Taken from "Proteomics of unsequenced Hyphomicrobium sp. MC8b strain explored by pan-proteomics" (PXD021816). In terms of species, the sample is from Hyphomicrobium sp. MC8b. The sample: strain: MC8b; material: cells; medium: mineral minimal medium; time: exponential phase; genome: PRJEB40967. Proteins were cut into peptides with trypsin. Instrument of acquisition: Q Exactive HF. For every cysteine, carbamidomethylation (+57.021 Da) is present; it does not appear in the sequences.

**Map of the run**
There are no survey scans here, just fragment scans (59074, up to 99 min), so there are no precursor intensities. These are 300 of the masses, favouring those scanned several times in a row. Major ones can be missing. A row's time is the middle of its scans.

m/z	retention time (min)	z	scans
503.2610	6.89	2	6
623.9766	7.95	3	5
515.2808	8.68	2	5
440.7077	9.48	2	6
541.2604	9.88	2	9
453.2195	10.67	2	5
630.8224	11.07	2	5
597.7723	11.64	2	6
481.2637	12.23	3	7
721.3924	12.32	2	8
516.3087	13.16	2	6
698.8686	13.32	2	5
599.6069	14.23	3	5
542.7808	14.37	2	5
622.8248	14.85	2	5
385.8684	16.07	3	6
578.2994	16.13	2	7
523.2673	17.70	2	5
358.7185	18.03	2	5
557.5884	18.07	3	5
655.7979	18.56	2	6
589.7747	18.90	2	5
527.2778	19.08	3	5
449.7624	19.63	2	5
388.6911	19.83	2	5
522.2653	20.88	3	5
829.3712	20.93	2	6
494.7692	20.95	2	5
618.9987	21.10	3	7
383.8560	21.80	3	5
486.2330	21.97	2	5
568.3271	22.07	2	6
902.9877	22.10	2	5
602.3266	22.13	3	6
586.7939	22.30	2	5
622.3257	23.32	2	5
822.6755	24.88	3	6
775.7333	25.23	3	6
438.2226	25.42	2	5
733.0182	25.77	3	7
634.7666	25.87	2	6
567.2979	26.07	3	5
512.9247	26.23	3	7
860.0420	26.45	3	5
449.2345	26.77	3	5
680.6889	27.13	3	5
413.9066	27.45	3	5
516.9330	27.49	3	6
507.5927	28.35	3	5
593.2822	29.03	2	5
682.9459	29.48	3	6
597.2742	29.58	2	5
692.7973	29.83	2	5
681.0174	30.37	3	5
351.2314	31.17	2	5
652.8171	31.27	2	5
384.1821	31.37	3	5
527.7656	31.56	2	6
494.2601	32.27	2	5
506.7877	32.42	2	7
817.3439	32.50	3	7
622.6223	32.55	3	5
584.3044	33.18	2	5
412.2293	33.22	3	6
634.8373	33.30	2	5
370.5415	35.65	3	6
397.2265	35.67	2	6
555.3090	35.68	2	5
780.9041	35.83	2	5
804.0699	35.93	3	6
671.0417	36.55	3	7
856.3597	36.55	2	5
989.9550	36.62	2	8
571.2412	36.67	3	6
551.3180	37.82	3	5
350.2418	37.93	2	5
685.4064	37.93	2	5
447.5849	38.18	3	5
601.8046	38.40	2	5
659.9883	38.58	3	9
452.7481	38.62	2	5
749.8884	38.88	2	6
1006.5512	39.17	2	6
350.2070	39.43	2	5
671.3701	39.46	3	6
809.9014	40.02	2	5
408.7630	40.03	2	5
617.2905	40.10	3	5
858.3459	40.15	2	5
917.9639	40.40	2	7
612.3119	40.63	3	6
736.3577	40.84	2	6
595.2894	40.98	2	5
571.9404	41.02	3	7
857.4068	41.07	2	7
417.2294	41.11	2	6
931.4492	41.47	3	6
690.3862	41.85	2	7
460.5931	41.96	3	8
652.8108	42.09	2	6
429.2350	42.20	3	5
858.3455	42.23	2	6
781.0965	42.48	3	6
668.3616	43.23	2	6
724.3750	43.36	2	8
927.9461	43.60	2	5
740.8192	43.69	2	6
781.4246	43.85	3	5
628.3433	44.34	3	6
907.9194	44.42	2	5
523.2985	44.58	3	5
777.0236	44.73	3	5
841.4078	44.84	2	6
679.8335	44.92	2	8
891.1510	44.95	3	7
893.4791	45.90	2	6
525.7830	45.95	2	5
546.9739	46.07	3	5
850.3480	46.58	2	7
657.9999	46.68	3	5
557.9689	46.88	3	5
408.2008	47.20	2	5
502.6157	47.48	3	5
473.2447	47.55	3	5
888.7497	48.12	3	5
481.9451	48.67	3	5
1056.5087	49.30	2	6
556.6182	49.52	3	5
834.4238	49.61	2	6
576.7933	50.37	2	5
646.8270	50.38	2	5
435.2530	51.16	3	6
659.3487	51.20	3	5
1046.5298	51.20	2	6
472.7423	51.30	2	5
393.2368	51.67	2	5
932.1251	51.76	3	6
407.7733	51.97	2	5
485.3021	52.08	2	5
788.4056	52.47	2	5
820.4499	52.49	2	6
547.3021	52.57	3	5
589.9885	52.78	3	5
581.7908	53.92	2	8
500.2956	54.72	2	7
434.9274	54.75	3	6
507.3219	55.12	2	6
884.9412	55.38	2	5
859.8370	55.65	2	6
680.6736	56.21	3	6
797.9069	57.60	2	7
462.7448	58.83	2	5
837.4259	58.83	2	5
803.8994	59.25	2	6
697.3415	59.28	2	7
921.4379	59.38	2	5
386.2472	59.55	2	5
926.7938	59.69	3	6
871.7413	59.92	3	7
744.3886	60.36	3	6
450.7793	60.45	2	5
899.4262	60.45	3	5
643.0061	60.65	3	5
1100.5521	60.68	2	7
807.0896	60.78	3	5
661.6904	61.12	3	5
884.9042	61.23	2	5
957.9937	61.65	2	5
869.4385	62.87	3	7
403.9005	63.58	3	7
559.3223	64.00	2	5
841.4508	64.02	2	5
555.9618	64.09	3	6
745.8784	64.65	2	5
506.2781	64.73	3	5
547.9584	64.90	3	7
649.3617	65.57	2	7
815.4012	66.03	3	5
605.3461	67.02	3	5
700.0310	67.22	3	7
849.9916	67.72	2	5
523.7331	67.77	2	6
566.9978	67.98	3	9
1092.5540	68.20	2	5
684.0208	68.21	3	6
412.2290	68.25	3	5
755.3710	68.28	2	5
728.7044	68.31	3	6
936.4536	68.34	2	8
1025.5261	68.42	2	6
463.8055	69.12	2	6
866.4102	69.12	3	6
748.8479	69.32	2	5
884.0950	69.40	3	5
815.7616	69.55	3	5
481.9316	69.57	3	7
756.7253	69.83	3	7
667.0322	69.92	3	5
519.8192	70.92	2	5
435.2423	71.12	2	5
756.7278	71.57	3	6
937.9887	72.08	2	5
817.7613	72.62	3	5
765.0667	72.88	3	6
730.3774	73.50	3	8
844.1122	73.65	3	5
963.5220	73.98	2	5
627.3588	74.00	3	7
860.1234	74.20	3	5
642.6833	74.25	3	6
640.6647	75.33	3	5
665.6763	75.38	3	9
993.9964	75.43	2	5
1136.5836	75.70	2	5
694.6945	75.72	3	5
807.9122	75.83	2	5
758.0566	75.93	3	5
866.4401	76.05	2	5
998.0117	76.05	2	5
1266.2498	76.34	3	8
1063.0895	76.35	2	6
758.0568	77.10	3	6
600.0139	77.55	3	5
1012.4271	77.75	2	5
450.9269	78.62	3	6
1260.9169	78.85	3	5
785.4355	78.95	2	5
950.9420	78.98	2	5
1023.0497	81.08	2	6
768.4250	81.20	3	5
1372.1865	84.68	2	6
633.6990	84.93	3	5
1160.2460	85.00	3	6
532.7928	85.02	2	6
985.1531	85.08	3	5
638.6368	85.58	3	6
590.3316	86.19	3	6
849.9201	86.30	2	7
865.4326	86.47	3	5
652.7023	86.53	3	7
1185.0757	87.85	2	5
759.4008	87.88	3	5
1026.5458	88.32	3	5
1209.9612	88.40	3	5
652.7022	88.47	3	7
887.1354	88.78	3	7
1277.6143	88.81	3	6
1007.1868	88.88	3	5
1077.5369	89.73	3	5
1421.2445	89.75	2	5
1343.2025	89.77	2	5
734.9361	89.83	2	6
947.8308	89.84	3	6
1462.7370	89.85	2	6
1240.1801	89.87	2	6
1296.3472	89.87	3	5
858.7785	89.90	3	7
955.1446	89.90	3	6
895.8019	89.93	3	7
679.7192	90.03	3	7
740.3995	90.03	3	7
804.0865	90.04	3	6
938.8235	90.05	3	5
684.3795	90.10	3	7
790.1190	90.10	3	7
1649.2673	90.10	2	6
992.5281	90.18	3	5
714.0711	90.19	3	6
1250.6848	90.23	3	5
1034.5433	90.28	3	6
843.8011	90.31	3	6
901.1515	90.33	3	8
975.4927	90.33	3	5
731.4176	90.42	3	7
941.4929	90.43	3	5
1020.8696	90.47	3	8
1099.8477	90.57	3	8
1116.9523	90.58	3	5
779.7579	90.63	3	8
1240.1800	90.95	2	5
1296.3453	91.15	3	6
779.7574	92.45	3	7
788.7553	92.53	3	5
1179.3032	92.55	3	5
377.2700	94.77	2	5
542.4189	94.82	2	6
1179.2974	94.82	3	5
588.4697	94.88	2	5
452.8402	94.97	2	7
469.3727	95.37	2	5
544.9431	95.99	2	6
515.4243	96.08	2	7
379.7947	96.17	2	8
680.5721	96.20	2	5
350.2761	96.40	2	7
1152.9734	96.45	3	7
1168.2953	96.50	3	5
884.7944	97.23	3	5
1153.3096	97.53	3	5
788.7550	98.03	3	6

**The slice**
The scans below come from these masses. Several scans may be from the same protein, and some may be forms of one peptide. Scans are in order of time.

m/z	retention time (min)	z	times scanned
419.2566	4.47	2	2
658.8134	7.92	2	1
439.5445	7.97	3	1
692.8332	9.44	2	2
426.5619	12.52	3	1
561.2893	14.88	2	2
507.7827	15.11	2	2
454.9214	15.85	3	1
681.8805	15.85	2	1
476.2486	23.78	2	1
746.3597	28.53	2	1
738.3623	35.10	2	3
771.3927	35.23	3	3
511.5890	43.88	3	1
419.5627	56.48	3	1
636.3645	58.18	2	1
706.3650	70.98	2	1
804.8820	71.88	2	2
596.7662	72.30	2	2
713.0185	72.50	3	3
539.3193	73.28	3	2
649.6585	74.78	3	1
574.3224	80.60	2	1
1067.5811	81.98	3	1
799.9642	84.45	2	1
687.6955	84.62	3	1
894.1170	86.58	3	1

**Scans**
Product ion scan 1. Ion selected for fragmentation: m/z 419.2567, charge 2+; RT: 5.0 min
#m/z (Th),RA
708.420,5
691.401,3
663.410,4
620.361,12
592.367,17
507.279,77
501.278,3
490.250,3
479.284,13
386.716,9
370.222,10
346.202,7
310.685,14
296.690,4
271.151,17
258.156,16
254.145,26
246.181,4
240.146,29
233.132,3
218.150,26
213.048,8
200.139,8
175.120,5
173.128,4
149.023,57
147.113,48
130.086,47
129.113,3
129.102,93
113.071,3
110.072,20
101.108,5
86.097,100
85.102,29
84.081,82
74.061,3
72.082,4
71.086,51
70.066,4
Assigned peaks:
147.113 → y1 +K
218.150 → y2 +A
271.151 → b2 +NR
370.222 → b3 +V
507.279 → b4 +H
254.145 → b4++
620.361 → b5 +L
310.685 → b5++
691.401 → b6 +A
346.202 → b6++
129.102 → y1-H2O
130.086 → y1-NH3
200.139 → y2-H2O
490.250 → b4-NH3
479.284 → a4
592.367 → a5
663.410 → a6
72.082 → imm. V
84.081 → imm. K-NH3
86.097 → imm. L/I
101.108 → imm. K
110.072 → imm. H
129.113 → imm. R
Possible sequences:
1) NRVHLAK | 98%

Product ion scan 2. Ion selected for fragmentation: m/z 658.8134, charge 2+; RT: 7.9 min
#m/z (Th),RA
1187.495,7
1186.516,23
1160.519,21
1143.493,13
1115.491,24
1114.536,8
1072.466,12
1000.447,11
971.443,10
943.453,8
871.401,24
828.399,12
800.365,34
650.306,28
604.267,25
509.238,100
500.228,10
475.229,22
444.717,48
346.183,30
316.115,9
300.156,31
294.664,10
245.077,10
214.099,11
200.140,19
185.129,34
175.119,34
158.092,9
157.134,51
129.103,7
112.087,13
Assigned peaks:
175.119 → y1 +R
346.183 → y3 +NG
475.229 → y4 +E
604.267 → y5 +E
444.717 → y8++ +AGR
509.238 → y9++ +E
185.129 → b2 +LA
300.156 → b3 +D
500.228 → b5 +EA
971.443 → b9
158.092 → y1-NH3
800.365 → y7-NH3
871.401 → y8-NH3
1000.447 → y9-NH3
1186.516 → y11-NH3
157.134 → a2
943.453 → a9
650.306 → p-NH3++
245.077 → internal DE
316.115 → internal ADE
112.087 → imm. R-NH3
Possible sequences:
1) LADEAGREENGR | 99%

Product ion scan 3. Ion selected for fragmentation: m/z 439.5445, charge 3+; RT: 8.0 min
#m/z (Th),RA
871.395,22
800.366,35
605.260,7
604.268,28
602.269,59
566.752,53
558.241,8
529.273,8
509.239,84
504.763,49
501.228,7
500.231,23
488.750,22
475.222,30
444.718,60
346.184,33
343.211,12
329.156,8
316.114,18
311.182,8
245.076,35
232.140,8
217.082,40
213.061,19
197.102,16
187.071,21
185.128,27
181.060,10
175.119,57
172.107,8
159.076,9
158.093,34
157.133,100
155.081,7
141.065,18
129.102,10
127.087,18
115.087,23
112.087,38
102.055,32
The same neutral mass as scan 2, in a different charge state and at about the same time. Recurring here: scan 2's b2, b5, y1, y3, y4, y5, y8++ and y9++.
Assigned peaks:
175.119 → y1 +R
232.140 → y2 +G
346.184 → y3 +N
475.222 → y4 +E
604.268 → y5 +E
444.718 → y8++ +AGR
509.239 → y9++ +E
566.752 → y10++ +D
602.269 → y11++ +A
185.128 → b2 +LA
500.231 → b5 +DEA
158.093 → y1-NH3
329.156 → y3-NH3
800.366 → y7-NH3
871.395 → y8-NH3
558.241 → y10-NH3++
157.133 → a2
159.076 → internal AD-CO
187.071 → internal AD
217.082 → internal DE-CO
245.076 → internal DE
316.114 → internal ADE
102.055 → imm. E
112.087 → imm. R-NH3
Possible sequences:
1) LADEAGREENGR | 99%

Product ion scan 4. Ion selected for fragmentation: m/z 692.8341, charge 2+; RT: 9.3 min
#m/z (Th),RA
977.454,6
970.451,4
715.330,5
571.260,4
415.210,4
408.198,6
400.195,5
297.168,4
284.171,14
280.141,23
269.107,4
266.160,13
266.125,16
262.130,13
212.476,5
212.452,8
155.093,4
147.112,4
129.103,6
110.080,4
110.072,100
Assigned peaks:
147.112 → y1 +K
284.171 → y2 +H
415.210 → y3 +M
715.330 → y5 +YH
977.454 → y7 +YV
280.141 → b3 +AAH
408.198 → b4 +Q
571.260 → b5 +Y
970.451 → b8 +VYH
129.103 → y1-H2O
266.160 → y2-H2O
262.130 → b3-H2O
266.125 → internal HQ
269.107 → internal HM
400.195 → internal VYH
110.072 → imm. H
Possible sequences:
1) AAHQYVYHMHK | 99%

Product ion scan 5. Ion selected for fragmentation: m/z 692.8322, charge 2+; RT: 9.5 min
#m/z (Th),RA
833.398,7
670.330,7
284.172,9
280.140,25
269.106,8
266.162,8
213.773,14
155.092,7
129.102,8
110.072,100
Assigned peaks:
284.172 → y2 +HK
280.140 → b3 +AAH
670.330 → b6 +QYV
833.398 → b7 +Y
129.102 → y1-H2O
266.162 → y2-H2O
269.106 → internal HM
110.072 → imm. H
Possible sequences:
1) AAHQYVYHMHK | 90%

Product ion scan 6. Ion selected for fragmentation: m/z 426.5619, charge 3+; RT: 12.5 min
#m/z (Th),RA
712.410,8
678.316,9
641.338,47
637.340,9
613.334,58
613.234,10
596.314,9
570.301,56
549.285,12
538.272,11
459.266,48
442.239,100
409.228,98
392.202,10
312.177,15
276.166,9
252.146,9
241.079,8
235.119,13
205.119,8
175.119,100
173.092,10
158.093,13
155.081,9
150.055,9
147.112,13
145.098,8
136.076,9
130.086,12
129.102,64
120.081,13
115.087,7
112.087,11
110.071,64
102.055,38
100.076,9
Assigned peaks:
175.119 → y1 +R
312.177 → y2 +H
409.228 → y3 +P
205.119 → y3++
538.272 → y4 +E
637.340 → y5 +V
442.239 → b4
570.301 → b5 +Q
641.338 → b6 +A
158.093 → y1-NH3
392.202 → y3-NH3
235.119 → internal PH
102.055 → imm. E
110.071 → imm. H
112.087 → imm. R-NH3
Possible sequences:
1) RLGDQAVEPHR | 99%

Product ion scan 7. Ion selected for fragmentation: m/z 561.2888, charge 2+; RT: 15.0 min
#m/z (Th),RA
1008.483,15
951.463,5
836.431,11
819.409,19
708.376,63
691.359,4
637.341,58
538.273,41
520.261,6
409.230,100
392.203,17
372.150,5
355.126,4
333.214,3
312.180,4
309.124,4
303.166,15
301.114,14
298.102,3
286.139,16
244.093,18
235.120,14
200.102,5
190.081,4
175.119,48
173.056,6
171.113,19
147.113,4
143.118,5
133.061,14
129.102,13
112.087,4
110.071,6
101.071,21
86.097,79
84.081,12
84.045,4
Against scan 6, this peptide measures about 156.10 Da lighter. Shared peaks include scan 6's y1, y2, y3, y4 and y5. Moved by the same mass: that scan's b4 to 286.139 (b3 here).
Assigned peaks:
175.119 → y1 +R
312.180 → y2 +H
409.230 → y3 +P
538.273 → y4 +E
637.341 → y5 +V
708.376 → y6 +A
836.431 → y7 +Q
951.463 → y8 +D
1008.483 → y9 +G
171.113 → b2 +LG
286.139 → b3 +D
392.203 → y3-NH3
520.261 → y4-H2O
819.409 → y7-NH3
143.118 → a2
173.056 → internal GD
200.102 → internal QA
235.120 → internal PH
244.093 → internal DQ
301.114 → internal GDQ
372.150 → internal GDQA
84.045 → imm. E-H2O
86.097 → imm. L/I
101.071 → imm. Q
110.071 → imm. H
112.087 → imm. R-NH3
Possible sequences:
1) LGDQAVEPHR | 99%

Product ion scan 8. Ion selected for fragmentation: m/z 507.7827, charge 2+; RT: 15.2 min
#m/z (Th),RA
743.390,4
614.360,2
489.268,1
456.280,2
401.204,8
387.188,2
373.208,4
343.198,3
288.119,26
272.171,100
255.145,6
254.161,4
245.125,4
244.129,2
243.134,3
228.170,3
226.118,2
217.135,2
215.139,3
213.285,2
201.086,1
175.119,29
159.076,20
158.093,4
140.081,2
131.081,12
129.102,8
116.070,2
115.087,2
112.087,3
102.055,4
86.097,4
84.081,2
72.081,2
Assigned peaks: none
Possible sequences: no peptide assigned

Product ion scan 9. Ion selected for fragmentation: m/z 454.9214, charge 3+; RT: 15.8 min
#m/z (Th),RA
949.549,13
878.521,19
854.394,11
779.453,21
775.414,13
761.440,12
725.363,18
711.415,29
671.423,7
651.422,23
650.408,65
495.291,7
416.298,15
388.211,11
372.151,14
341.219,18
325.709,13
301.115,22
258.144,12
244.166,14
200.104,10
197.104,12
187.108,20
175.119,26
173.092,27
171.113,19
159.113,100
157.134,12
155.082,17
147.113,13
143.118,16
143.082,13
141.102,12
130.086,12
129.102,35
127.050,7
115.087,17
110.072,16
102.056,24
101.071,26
Relative to scan 7, this peptide measures about 241.18 Da heavier. Recurring here: scan 7's b2. Moved by the same mass: that scan's y1 to 416.298 (y3 here), y3 to 650.408 (y5 here), y4 to 779.453 (y6 here), y5 to 878.521 (y7 here), y6 to 949.549 (y8 here).
Assigned peaks:
147.113 → y1 +K
416.298 → y3 +RI
650.408 → y5 +PH
325.709 → y5++
779.453 → y6 +E
878.521 → y7 +V
949.549 → y8 +A
171.113 → b2 +LG
129.102 → y1-H2O
130.086 → y1-NH3
761.440 → y6-H2O
143.118 → a2
258.144 → a3
301.115 → internal GDQ
372.151 → internal GDQA
101.071 → imm. Q
102.056 → imm. E
110.072 → imm. H
Possible sequences:
1) LGDQAVEPHRIK | 99%

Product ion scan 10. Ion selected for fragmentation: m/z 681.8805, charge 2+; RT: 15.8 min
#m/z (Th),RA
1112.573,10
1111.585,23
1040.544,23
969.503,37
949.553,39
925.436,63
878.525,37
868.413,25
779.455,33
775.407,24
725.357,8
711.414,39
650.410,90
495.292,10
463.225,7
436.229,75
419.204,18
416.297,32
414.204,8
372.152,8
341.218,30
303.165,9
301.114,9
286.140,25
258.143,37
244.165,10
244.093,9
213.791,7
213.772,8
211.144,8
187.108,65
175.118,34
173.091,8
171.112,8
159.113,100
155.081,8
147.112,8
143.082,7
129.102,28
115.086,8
The same neutral mass as scan 9, at another charge and at about the same time. The peaks in common include scan 9's b2, y1, y3, y5, y6, y7 and y8.
Assigned peaks:
147.112 → y1 +K
416.297 → y3 +RI
650.410 → y5 +PH
779.455 → y6 +E
878.525 → y7 +V
949.553 → y8 +A
171.112 → b2 +LG
286.140 → b3 +D
414.204 → b4 +Q
129.102 → y1-H2O
258.143 → a3
301.114 → internal GDQ
372.152 → internal GDQA
Possible sequences:
1) LGDQAVEPHRIK | 99%

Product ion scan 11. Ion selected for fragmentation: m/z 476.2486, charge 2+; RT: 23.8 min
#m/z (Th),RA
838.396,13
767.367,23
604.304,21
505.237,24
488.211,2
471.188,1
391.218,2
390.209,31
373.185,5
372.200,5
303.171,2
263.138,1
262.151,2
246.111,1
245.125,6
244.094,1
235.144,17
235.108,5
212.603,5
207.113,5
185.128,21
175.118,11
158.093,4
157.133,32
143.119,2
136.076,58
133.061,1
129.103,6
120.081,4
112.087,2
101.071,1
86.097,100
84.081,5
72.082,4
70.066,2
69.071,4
Assigned peaks:
175.118 → y1 +R
262.151 → y2 +S
390.209 → y3 +Q
505.237 → y4 +D
604.304 → y5 +V
767.367 → y6 +Y
838.396 → y7 +A
185.128 → b2 +IA
158.093 → y1-NH3
245.125 → y2-NH3
372.200 → y3-H2O
373.185 → y3-NH3
488.211 → y4-NH3
157.133 → a2
207.113 → internal AY-CO
235.108 → internal AY
235.144 → internal YV-CO
244.094 → internal DQ
263.138 → internal YV
72.082 → imm. V
86.097 → imm. L/I
101.071 → imm. Q
112.087 → imm. R-NH3
136.076 → imm. Y
Possible sequences:
1) IAYVDQSR | 99%

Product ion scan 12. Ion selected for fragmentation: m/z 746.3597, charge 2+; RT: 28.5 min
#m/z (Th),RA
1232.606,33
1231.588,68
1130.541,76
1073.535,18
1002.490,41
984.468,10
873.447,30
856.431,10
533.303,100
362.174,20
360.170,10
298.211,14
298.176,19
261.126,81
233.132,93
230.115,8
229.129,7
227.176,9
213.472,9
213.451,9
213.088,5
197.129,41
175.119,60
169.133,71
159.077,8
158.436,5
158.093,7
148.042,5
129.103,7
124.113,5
Assigned peaks:
175.119 → y1 +R
873.447 → y8
1002.490 → y9 +E
1130.541 → y11 +GA
1231.588 → y12 +T
261.126 → b2 +M[+15.9949]L
362.174 → b3 +T
158.093 → y1-NH3
984.468 → y9-H2O
197.129 → b2-CH4SO
298.176 → b3-CH4SO
233.132 → a2
159.077 → internal TG
230.115 → internal TGA
Possible sequences:
1) M[+15.9949]LTGAEQPD[+14.0157]SGSIR | 25%
2) none of these | 75%

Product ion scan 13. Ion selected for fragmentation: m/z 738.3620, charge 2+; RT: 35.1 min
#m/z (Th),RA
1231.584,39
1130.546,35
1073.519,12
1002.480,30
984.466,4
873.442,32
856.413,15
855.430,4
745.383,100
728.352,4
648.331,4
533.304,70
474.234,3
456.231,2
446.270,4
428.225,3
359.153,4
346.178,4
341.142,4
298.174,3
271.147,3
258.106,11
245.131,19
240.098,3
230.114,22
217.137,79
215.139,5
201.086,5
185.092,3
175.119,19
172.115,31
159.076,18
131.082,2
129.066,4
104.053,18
Assigned peaks:
446.270 → y4
533.304 → y5 +S
648.331 → y6 +D
745.383 → y7 +P
873.442 → y8 +Q
1002.480 → y9 +E
1073.519 → y10 +A
1130.546 → y11 +G
1231.584 → y12 +T
245.131 → b2 +ML
346.178 → b3 +T
474.234 → b5 +GA
728.352 → y7-NH3
855.430 → y8-H2O
856.413 → y8-NH3
428.225 → y8-H2O++
984.466 → y9-H2O
456.231 → b5-H2O
217.137 → a2
129.066 → internal GA
131.082 → internal TG-CO
159.076 → internal TG
201.086 → internal AE
215.139 → internal LT
230.114 → internal TGA
240.098 → internal EQ-H2O
258.106 → internal EQ
341.142 → internal QPD
359.153 → internal TGAE
104.053 → imm. M
Possible sequences:
1) MLTGAEQPDSGSIR[+14.0157] | 35%
2) MLTGAEQPD[+14.0157]SGSIR | 10%
3) none of these | 55%

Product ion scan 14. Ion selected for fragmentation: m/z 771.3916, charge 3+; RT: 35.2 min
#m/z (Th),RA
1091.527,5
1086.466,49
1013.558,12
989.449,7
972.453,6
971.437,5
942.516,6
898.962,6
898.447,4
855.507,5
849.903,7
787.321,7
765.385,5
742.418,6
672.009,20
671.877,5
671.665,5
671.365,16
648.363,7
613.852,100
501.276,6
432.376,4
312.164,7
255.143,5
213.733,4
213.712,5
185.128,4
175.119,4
Relative to scan 2, the neutral mass is about 995.54 Da heavier. Shared peaks include that scan's b2, b9 and y1.
Assigned peaks:
175.119 → y1 +R
501.276 → y5
742.418 → y7 +QI
855.507 → y8 +I
1013.558 → y10 +AS
613.852 → y12++ +GR
671.365 → y13++ +N[+0.9840]
185.128 → b2 +LA
971.437 → b9
1086.466 → b10 +N[+0.9840]
849.903 → b16++
255.143 → y2-NH3
312.164 → y3-NH3
898.447 → y17-NH3++
1091.527 → y21-NH3++
765.385 → p-H2O+++
Possible sequences:
1) LADEAGREEN[+0.9840]GRASIQIATGPR | 90%

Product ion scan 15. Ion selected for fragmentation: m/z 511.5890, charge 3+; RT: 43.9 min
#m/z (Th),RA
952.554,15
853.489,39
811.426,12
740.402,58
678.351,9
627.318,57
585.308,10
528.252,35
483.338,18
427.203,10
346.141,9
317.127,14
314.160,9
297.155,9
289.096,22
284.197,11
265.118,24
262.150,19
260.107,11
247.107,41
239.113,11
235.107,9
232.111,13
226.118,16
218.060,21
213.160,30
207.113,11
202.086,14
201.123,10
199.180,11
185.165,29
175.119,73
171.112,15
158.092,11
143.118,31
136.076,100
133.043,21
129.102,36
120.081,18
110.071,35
Assigned peaks:
175.119 → y1 +R
427.203 → y3 +HD
528.252 → y4 +T
627.318 → y5 +V
314.160 → y5++
740.402 → y6 +L
853.489 → y7 +I
952.554 → y8 +V
585.308 → y10++ +GC
158.092 → y1-NH3
346.141 → b3-H2O
265.118 → a2
185.165 → internal VI-CO
201.123 → internal VT
207.113 → internal YA-CO
213.160 → internal VI
218.060 → internal GC
232.111 → internal CV-CO
235.107 → internal YA
239.113 → internal TH
260.107 → internal CV
289.096 → internal AGC
317.127 → internal GCV
110.071 → imm. H
133.043 → imm. C(cam)
136.076 → imm. Y
Possible sequences:
1) EYAGCVILVTHDR | 99%

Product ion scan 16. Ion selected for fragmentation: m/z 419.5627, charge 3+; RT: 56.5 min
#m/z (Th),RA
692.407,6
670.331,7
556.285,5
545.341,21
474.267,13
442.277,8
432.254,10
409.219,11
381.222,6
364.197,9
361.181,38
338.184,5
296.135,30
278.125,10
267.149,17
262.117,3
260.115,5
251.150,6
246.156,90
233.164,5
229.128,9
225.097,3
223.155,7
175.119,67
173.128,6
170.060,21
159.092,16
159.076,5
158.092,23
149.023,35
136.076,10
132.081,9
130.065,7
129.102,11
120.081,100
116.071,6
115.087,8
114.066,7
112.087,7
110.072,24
Assigned peaks:
175.119 → y1 +R
246.156 → y2 +A
361.181 → y3 +D
474.267 → y4 +L
159.076 → b2 +AS
296.135 → b3 +H
409.219 → b4 +I
556.285 → b5 +F
670.331 → b6 +N
158.092 → y1-NH3
229.128 → y2-NH3
278.125 → b3-H2O
381.222 → a4
223.155 → internal HI-CO
225.097 → internal SH
251.150 → internal HI
262.117 → internal FN
338.184 → internal SHI
110.072 → imm. H
112.087 → imm. R-NH3
120.081 → imm. F
Possible sequences:
1) ASHIFNLLDAR | 99%

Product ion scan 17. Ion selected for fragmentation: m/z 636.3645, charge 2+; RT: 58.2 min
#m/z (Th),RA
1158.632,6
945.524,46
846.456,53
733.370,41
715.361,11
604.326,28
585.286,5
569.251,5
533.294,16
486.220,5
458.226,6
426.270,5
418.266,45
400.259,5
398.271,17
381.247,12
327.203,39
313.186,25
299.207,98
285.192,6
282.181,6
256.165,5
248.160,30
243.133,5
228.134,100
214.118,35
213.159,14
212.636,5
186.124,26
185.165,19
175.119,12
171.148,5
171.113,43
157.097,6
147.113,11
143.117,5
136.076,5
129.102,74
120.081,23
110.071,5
Assigned peaks: none
Possible sequences: no reliable match

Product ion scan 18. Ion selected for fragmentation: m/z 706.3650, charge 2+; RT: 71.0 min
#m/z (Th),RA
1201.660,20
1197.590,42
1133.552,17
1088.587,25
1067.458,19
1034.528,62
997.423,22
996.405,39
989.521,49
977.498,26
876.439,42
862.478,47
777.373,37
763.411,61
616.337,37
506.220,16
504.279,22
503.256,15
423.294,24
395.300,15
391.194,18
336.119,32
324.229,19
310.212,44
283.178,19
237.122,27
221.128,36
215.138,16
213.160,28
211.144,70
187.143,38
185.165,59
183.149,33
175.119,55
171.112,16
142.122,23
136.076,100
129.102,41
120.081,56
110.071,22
Assigned peaks:
175.119 → y1 +R
503.256 → y4 +QAE
616.337 → y5 +L
763.411 → y6 +F
862.478 → y7 +V
977.498 → y8 +D
1034.528 → y9 +G
1197.590 → y10 +Y
215.138 → b2 +LT
187.143 → a2
336.119 → internal YGD
120.081 → imm. F
136.076 → imm. Y
Possible sequences:
1) LTYGDVFLQAER | 99%

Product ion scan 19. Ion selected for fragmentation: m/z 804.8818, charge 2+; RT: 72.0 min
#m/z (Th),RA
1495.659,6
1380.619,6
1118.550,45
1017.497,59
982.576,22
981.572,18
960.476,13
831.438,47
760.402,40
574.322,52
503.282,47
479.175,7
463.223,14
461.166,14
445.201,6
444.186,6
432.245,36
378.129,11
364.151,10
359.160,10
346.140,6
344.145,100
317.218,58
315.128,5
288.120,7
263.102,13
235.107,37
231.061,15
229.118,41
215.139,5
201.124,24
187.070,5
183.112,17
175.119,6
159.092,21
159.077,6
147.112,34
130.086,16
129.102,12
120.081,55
Assigned peaks:
147.112 → y1 +K
317.218 → y3 +GI
432.245 → y4 +D
503.282 → y5 +A
574.322 → y6 +A
760.402 → y7 +W
831.438 → y8 +A
960.476 → y9 +E
1017.497 → y10 +G
1118.550 → y11 +T
1495.659 → y14 +DDF
229.118 → b2 +ID
344.145 → b3 +D
129.102 → y1-H2O
130.086 → y1-NH3
201.124 → a2
159.077 → internal TG
187.070 → internal GE
231.061 → internal DD
235.107 → internal DF-CO
263.102 → internal DF
288.120 → internal TGE
315.128 → internal AADG
346.140 → internal DFT-H2O
364.151 → internal DFT
378.129 → internal DDF
444.186 → internal GEAW
479.175 → internal DDFT
120.081 → imm. F
159.092 → imm. W
Possible sequences:
1) IDDFTGEAWAADGIK | 99%

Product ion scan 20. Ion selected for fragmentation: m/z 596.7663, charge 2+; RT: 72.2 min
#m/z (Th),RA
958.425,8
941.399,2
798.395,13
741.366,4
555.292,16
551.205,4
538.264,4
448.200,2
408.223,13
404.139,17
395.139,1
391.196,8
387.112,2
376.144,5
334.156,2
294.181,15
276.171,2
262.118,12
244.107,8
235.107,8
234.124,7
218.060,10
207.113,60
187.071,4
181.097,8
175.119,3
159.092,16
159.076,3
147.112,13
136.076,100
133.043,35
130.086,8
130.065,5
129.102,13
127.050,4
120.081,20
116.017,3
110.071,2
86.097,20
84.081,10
Assigned peaks:
147.112 → y1 +K
294.181 → y2 +F
408.223 → y3 +N
555.292 → y4 +F
741.366 → y5 +W
798.395 → y6 +G
958.425 → y7 +C
235.107 → b2 +AY
395.139 → b3 +C
129.102 → y1-H2O
130.086 → y1-NH3
276.171 → y2-H2O
391.196 → y3-NH3
538.264 → y4-NH3
941.399 → y7-NH3
207.113 → a2
218.060 → internal CG
234.124 → internal FN-CO
244.107 → internal GW
262.118 → internal FN
334.156 → internal WF
404.139 → internal CGW
448.200 → internal WFN
551.205 → internal CGWF
84.081 → imm. K-NH3
120.081 → imm. F
133.043 → imm. C(cam)
136.076 → imm. Y
159.092 → imm. W
Possible sequences:
1) AYCGWFNFK | 99%

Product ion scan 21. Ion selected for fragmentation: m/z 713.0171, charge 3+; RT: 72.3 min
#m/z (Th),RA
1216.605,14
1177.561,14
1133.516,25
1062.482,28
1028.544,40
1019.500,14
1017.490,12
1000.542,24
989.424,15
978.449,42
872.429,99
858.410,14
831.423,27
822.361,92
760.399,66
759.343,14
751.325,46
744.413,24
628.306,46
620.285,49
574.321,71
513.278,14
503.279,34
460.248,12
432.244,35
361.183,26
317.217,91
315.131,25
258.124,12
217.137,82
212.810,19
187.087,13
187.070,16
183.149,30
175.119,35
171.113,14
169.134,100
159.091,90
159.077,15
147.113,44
Against scan 19, the neutral mass is about 528.28 Da heavier. Shared peaks include scan 19's y1, y3, y4, y5, y6, y7, y8 and y10. Moved by the same mass: scan 19's b3 to 872.429 (b8 here).
Assigned peaks:
147.113 → y1 +K
317.217 → y3 +GI
432.244 → y4 +D
503.279 → y5 +A
574.321 → y6 +A
760.399 → y7 +W
831.423 → y8 +A
1017.490 → y10 +GE
872.429 → b8
1019.500 → b9 +F
1177.561 → b11 +TG
217.137 → a2
159.077 → internal TG
171.113 → internal GI
187.070 → internal GE
258.124 → internal AW
315.131 → internal AADG
159.091 → imm. W
Possible sequences:
1) IMAGRIDDFTGEAWAADGIK | 99%

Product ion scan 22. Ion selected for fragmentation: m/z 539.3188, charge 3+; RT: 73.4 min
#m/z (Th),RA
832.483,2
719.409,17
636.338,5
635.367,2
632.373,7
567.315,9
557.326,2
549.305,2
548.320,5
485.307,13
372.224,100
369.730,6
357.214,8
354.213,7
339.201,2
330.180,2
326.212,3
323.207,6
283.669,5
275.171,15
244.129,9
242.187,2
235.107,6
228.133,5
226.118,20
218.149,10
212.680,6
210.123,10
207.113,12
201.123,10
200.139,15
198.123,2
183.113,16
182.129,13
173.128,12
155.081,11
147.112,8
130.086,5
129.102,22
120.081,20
Assigned peaks:
147.112 → y1 +K
218.149 → y2 +A
275.171 → y3 +G
372.224 → y4 +P
485.307 → y5 +L
632.373 → y6 +F
719.409 → y7 +S
832.483 → y8 +L
228.133 → b2 +QV
129.102 → y1-H2O
130.086 → y1-NH3
201.123 → y2-NH3
354.213 → y4-H2O
210.123 → b2-H2O
323.207 → b3-H2O
567.315 → b5-NH3
283.669 → b5-H2O++
200.139 → a2
155.081 → internal PG
207.113 → internal SF-CO
226.118 → internal PGA
235.107 → internal SF
242.187 → internal LK
244.129 → internal KD
339.201 → internal LPGA
357.214 → internal LKD
120.081 → imm. F
Possible sequences:
1) QVLKDISLSFLPGAK | 99%

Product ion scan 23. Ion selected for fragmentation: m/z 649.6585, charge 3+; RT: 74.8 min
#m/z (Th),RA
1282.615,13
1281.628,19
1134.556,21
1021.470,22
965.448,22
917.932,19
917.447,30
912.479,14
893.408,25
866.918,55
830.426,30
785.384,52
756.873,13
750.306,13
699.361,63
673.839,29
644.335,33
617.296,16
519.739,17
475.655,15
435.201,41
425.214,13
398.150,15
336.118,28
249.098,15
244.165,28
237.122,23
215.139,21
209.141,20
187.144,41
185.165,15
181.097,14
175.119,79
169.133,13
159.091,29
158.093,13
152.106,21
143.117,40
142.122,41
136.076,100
Assigned peaks:
175.119 → y1 +R
425.214 → y3 +YS
699.361 → y11++
756.873 → y12++ +D
785.384 → y13++ +G
866.918 → y14++ +Y
917.447 → y15++ +T
215.139 → b2 +LT
158.093 → y1-NH3
893.408 → y7-NH3
1021.470 → y8-NH3
1134.556 → y9-NH3
1281.628 → y10-NH3
187.144 → a2
336.118 → internal YGD
136.076 → imm. Y
Possible sequences:
1) LTYGDVFLQAEREYSR | 90%

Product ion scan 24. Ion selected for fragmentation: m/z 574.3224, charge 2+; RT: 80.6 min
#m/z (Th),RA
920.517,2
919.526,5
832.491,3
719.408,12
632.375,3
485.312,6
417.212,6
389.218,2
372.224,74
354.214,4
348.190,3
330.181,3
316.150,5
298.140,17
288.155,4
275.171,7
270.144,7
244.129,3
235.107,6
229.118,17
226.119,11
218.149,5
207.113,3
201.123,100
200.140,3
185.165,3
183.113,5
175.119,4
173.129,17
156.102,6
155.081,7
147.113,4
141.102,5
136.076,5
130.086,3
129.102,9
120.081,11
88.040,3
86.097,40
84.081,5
Relative to scan 22, the neutral mass is about 468.30 Da lighter. The peaks in common include scan 22's y1, y2, y3, y4, y5, y6, y7 and y8.
Assigned peaks:
147.113 → y1 +K
218.149 → y2 +A
275.171 → y3 +G
372.224 → y4 +P
485.312 → y5 +L
632.375 → y6 +F
719.408 → y7 +S
832.491 → y8 +L
919.526 → y9 +S
229.118 → b2 +DI
316.150 → b3 +S
129.102 → y1-H2O
130.086 → y1-NH3
200.140 → y2-H2O
354.214 → y4-H2O
298.140 → b3-H2O
88.040 → a1
201.123 → a2
288.155 → a3
155.081 → internal PG
207.113 → internal SF-CO
226.119 → internal PGA
235.107 → internal SF
330.181 → internal LSF-H2O
348.190 → internal LSF
84.081 → imm. K-NH3
86.097 → imm. L/I
120.081 → imm. F
Possible sequences:
1) DISLSFLPGAK | 99%

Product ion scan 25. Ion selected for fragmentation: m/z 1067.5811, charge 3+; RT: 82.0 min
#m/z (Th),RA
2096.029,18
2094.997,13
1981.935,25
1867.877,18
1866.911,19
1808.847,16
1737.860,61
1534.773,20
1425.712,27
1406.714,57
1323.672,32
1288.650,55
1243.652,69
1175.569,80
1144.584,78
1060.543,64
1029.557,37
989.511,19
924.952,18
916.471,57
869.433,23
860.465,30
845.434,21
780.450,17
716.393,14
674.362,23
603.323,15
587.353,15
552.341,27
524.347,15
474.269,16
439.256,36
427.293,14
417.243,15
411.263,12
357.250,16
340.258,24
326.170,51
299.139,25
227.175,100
Assigned peaks:
417.243 → y3 +LER
603.323 → y4 +W
674.362 → y5 +A
860.465 → y7 +SV
989.511 → y8 +E
1060.543 → y9 +A
1175.569 → y10 +D
1288.650 → y11 +L
1425.712 → y12 +H
1737.860 → y15 +PTN
869.433 → y15++
1866.911 → y16 +E
1981.935 → y17 +D
2094.997 → y18 +L
1323.672 → y23++
227.175 → b2 +LL
340.258 → b3 +L
427.293 → b4 +S
924.952 → y16-H2O++
326.170 → internal PDI
439.256 → internal PDIL
552.341 → internal PDILL
Possible sequences:
1) LLLSKPDILLLDEPTNHLDAESVAWLER | 99%

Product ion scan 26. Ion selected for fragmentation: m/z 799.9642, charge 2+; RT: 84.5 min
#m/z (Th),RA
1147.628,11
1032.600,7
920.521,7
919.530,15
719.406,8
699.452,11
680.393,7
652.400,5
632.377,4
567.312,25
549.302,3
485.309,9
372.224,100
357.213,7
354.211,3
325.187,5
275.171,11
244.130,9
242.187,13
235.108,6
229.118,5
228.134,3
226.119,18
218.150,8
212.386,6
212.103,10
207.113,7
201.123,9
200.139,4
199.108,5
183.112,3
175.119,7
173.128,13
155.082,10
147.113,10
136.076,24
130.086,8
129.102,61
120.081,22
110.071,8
Compared with scan 22, the neutral mass is about 17.02 Da lighter. Shared peaks include scan 22's y1, y2, y3, y4, y5, y6 and y7.
Assigned peaks:
147.113 → y1 +K
218.150 → y2 +A
275.171 → y3 +G
372.224 → y4 +P
485.309 → y5 +L
632.377 → y6 +F
719.406 → y7 +S
919.530 → y9 +SL
1032.600 → y10 +I
1147.628 → y11 +D
567.312 → b5
680.393 → b6 +I
129.102 → y1-H2O
130.086 → y1-NH3
200.139 → y2-H2O
201.123 → y2-NH3
354.211 → y4-H2O
549.302 → b5-H2O
183.112 → a2
652.400 → a6
155.082 → internal PG
207.113 → internal SF-CO
226.119 → internal PGA
229.118 → internal DI
235.108 → internal SF
242.187 → internal LK
244.130 → internal KD
357.213 → internal LKD
120.081 → imm. F
Possible sequences:
1) [-17.0265]-QVLKDISLSFLPGAK | 99%

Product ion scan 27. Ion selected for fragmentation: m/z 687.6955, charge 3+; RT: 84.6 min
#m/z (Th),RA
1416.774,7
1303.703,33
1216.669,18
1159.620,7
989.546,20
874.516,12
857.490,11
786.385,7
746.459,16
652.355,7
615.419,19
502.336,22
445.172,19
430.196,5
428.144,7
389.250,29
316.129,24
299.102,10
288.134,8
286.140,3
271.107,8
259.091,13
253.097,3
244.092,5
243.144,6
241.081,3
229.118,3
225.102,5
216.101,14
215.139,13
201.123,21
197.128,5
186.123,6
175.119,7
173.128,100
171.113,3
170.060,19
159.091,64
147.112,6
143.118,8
Assigned peaks:
147.112 → y1 +K
389.250 → y4 +GGK
502.336 → y5 +L
615.419 → y6 +L
746.459 → y7 +M
874.516 → y8 +Q
989.546 → y9 +D
1216.669 → y12 +GGL
1303.703 → y13 +S
652.355 → y13++
1416.774 → y14 +I
201.123 → b2 +TV
857.490 → y8-NH3
173.128 → a2
143.118 → internal GL-CO
171.113 → internal GL
186.123 → internal GK
229.118 → internal LD
241.081 → internal EE-H2O
243.144 → internal GGK
244.092 → internal DQ
259.091 → internal EE
286.140 → internal GLD
288.134 → internal WE-CO
316.129 → internal WE
445.172 → internal WEE
159.091 → imm. W
Possible sequences:
1) TVWEEISGGLDQMLLGGKK | 99%

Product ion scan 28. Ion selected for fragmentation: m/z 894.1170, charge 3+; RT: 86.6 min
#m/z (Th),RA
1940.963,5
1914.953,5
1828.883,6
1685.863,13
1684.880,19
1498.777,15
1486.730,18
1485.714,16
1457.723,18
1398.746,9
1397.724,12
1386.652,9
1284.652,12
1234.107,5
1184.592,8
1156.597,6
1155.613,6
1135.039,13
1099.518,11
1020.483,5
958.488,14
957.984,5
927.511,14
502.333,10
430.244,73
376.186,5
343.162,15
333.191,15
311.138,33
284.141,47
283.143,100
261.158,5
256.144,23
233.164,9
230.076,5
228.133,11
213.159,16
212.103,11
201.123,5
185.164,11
Assigned peaks:
333.191 → y2 +WK
430.244 → y3 +P
927.511 → y8
1155.613 → y10 +LD
1284.652 → y11 +E
1397.724 → y12 +L
1498.777 → y13 +T
1684.880 → y14 +W
1914.953 → y16 +TE
957.984 → y16++
311.138 → b2 +YF
283.143 → a2
228.133 → internal NI
230.076 → internal DN
233.164 → internal FL-CO
261.158 → internal FL
343.162 → internal LDN
376.186 → internal FLD
Possible sequences:
1) YFLDNITEWTLELDRGQGVPWK | 90%

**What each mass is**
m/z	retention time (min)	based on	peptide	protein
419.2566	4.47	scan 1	NRVHLAK	ettA
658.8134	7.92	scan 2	LADEAGREENGR	ettA
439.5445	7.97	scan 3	LADEAGREENGR	ettA
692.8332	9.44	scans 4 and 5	AAHQYVYHMHK	ettA
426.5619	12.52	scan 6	RLGDQAVEPHR	ettA
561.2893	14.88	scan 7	LGDQAVEPHR	ettA
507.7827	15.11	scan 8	unassigned	-
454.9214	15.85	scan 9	LGDQAVEPHRIK	ettA
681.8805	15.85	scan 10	LGDQAVEPHRIK	ettA
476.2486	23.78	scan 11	IAYVDQSR	ettA
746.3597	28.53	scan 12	M[+15.9949]LTGAEQPD[+14.0157]SGSIR (only a guess)	a variant or close relative of ettA, if the peptide is right
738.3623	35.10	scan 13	MLTGAEQPDSGSIR[+14.0157] (only a guess)	a variant or close relative of ettA, if the peptide is right
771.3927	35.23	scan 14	LADEAGREEN[+0.9840]GRASIQIATGPR	ettA
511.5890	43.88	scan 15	EYAGCVILVTHDR	a variant or close relative of ettA
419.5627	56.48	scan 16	ASHIFNLLDAR	glyQ
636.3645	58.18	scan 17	unassigned	-
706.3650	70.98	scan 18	LTYGDVFLQAER	glyQ
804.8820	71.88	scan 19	IDDFTGEAWAADGIK	ettA
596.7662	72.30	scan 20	AYCGWFNFK	ettA
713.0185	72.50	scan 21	IMAGRIDDFTGEAWAADGIK	ettA
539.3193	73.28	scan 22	QVLKDISLSFLPGAK	ettA
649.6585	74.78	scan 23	LTYGDVFLQAEREYSR	glyQ
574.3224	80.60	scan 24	DISLSFLPGAK	ettA
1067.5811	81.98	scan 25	LLLSKPDILLLDEPTNHLDAESVAWLER	ettA
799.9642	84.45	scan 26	[-17.0265]-QVLKDISLSFLPGAK	ettA
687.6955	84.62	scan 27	TVWEEISGGLDQMLLGGKK	ettA
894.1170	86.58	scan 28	YFLDNITEWTLELDRGQGVPWK	ettA

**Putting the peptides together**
- Scans 1, 2, 3, 4, 5, 6, 7, 9, 10, 11, 14, 15, 19, 20, 21, 22, 24, 25, 26, 27 and 28: 17 peptides of Energy-dependent translational throttle protein EttA (ettA, A0A1I7NWI9, Hyphomicrobium facile) or of its close relatives. Scans 12 and 13 may belong here too.
- Scans 16, 18 and 23: 3 peptides of Glycine--tRNA ligase alpha subunit (glyQ, A0A1I7NQA9, Hyphomicrobium facile). These scans cover residues 207-222 and 271-281 of its 316 residues.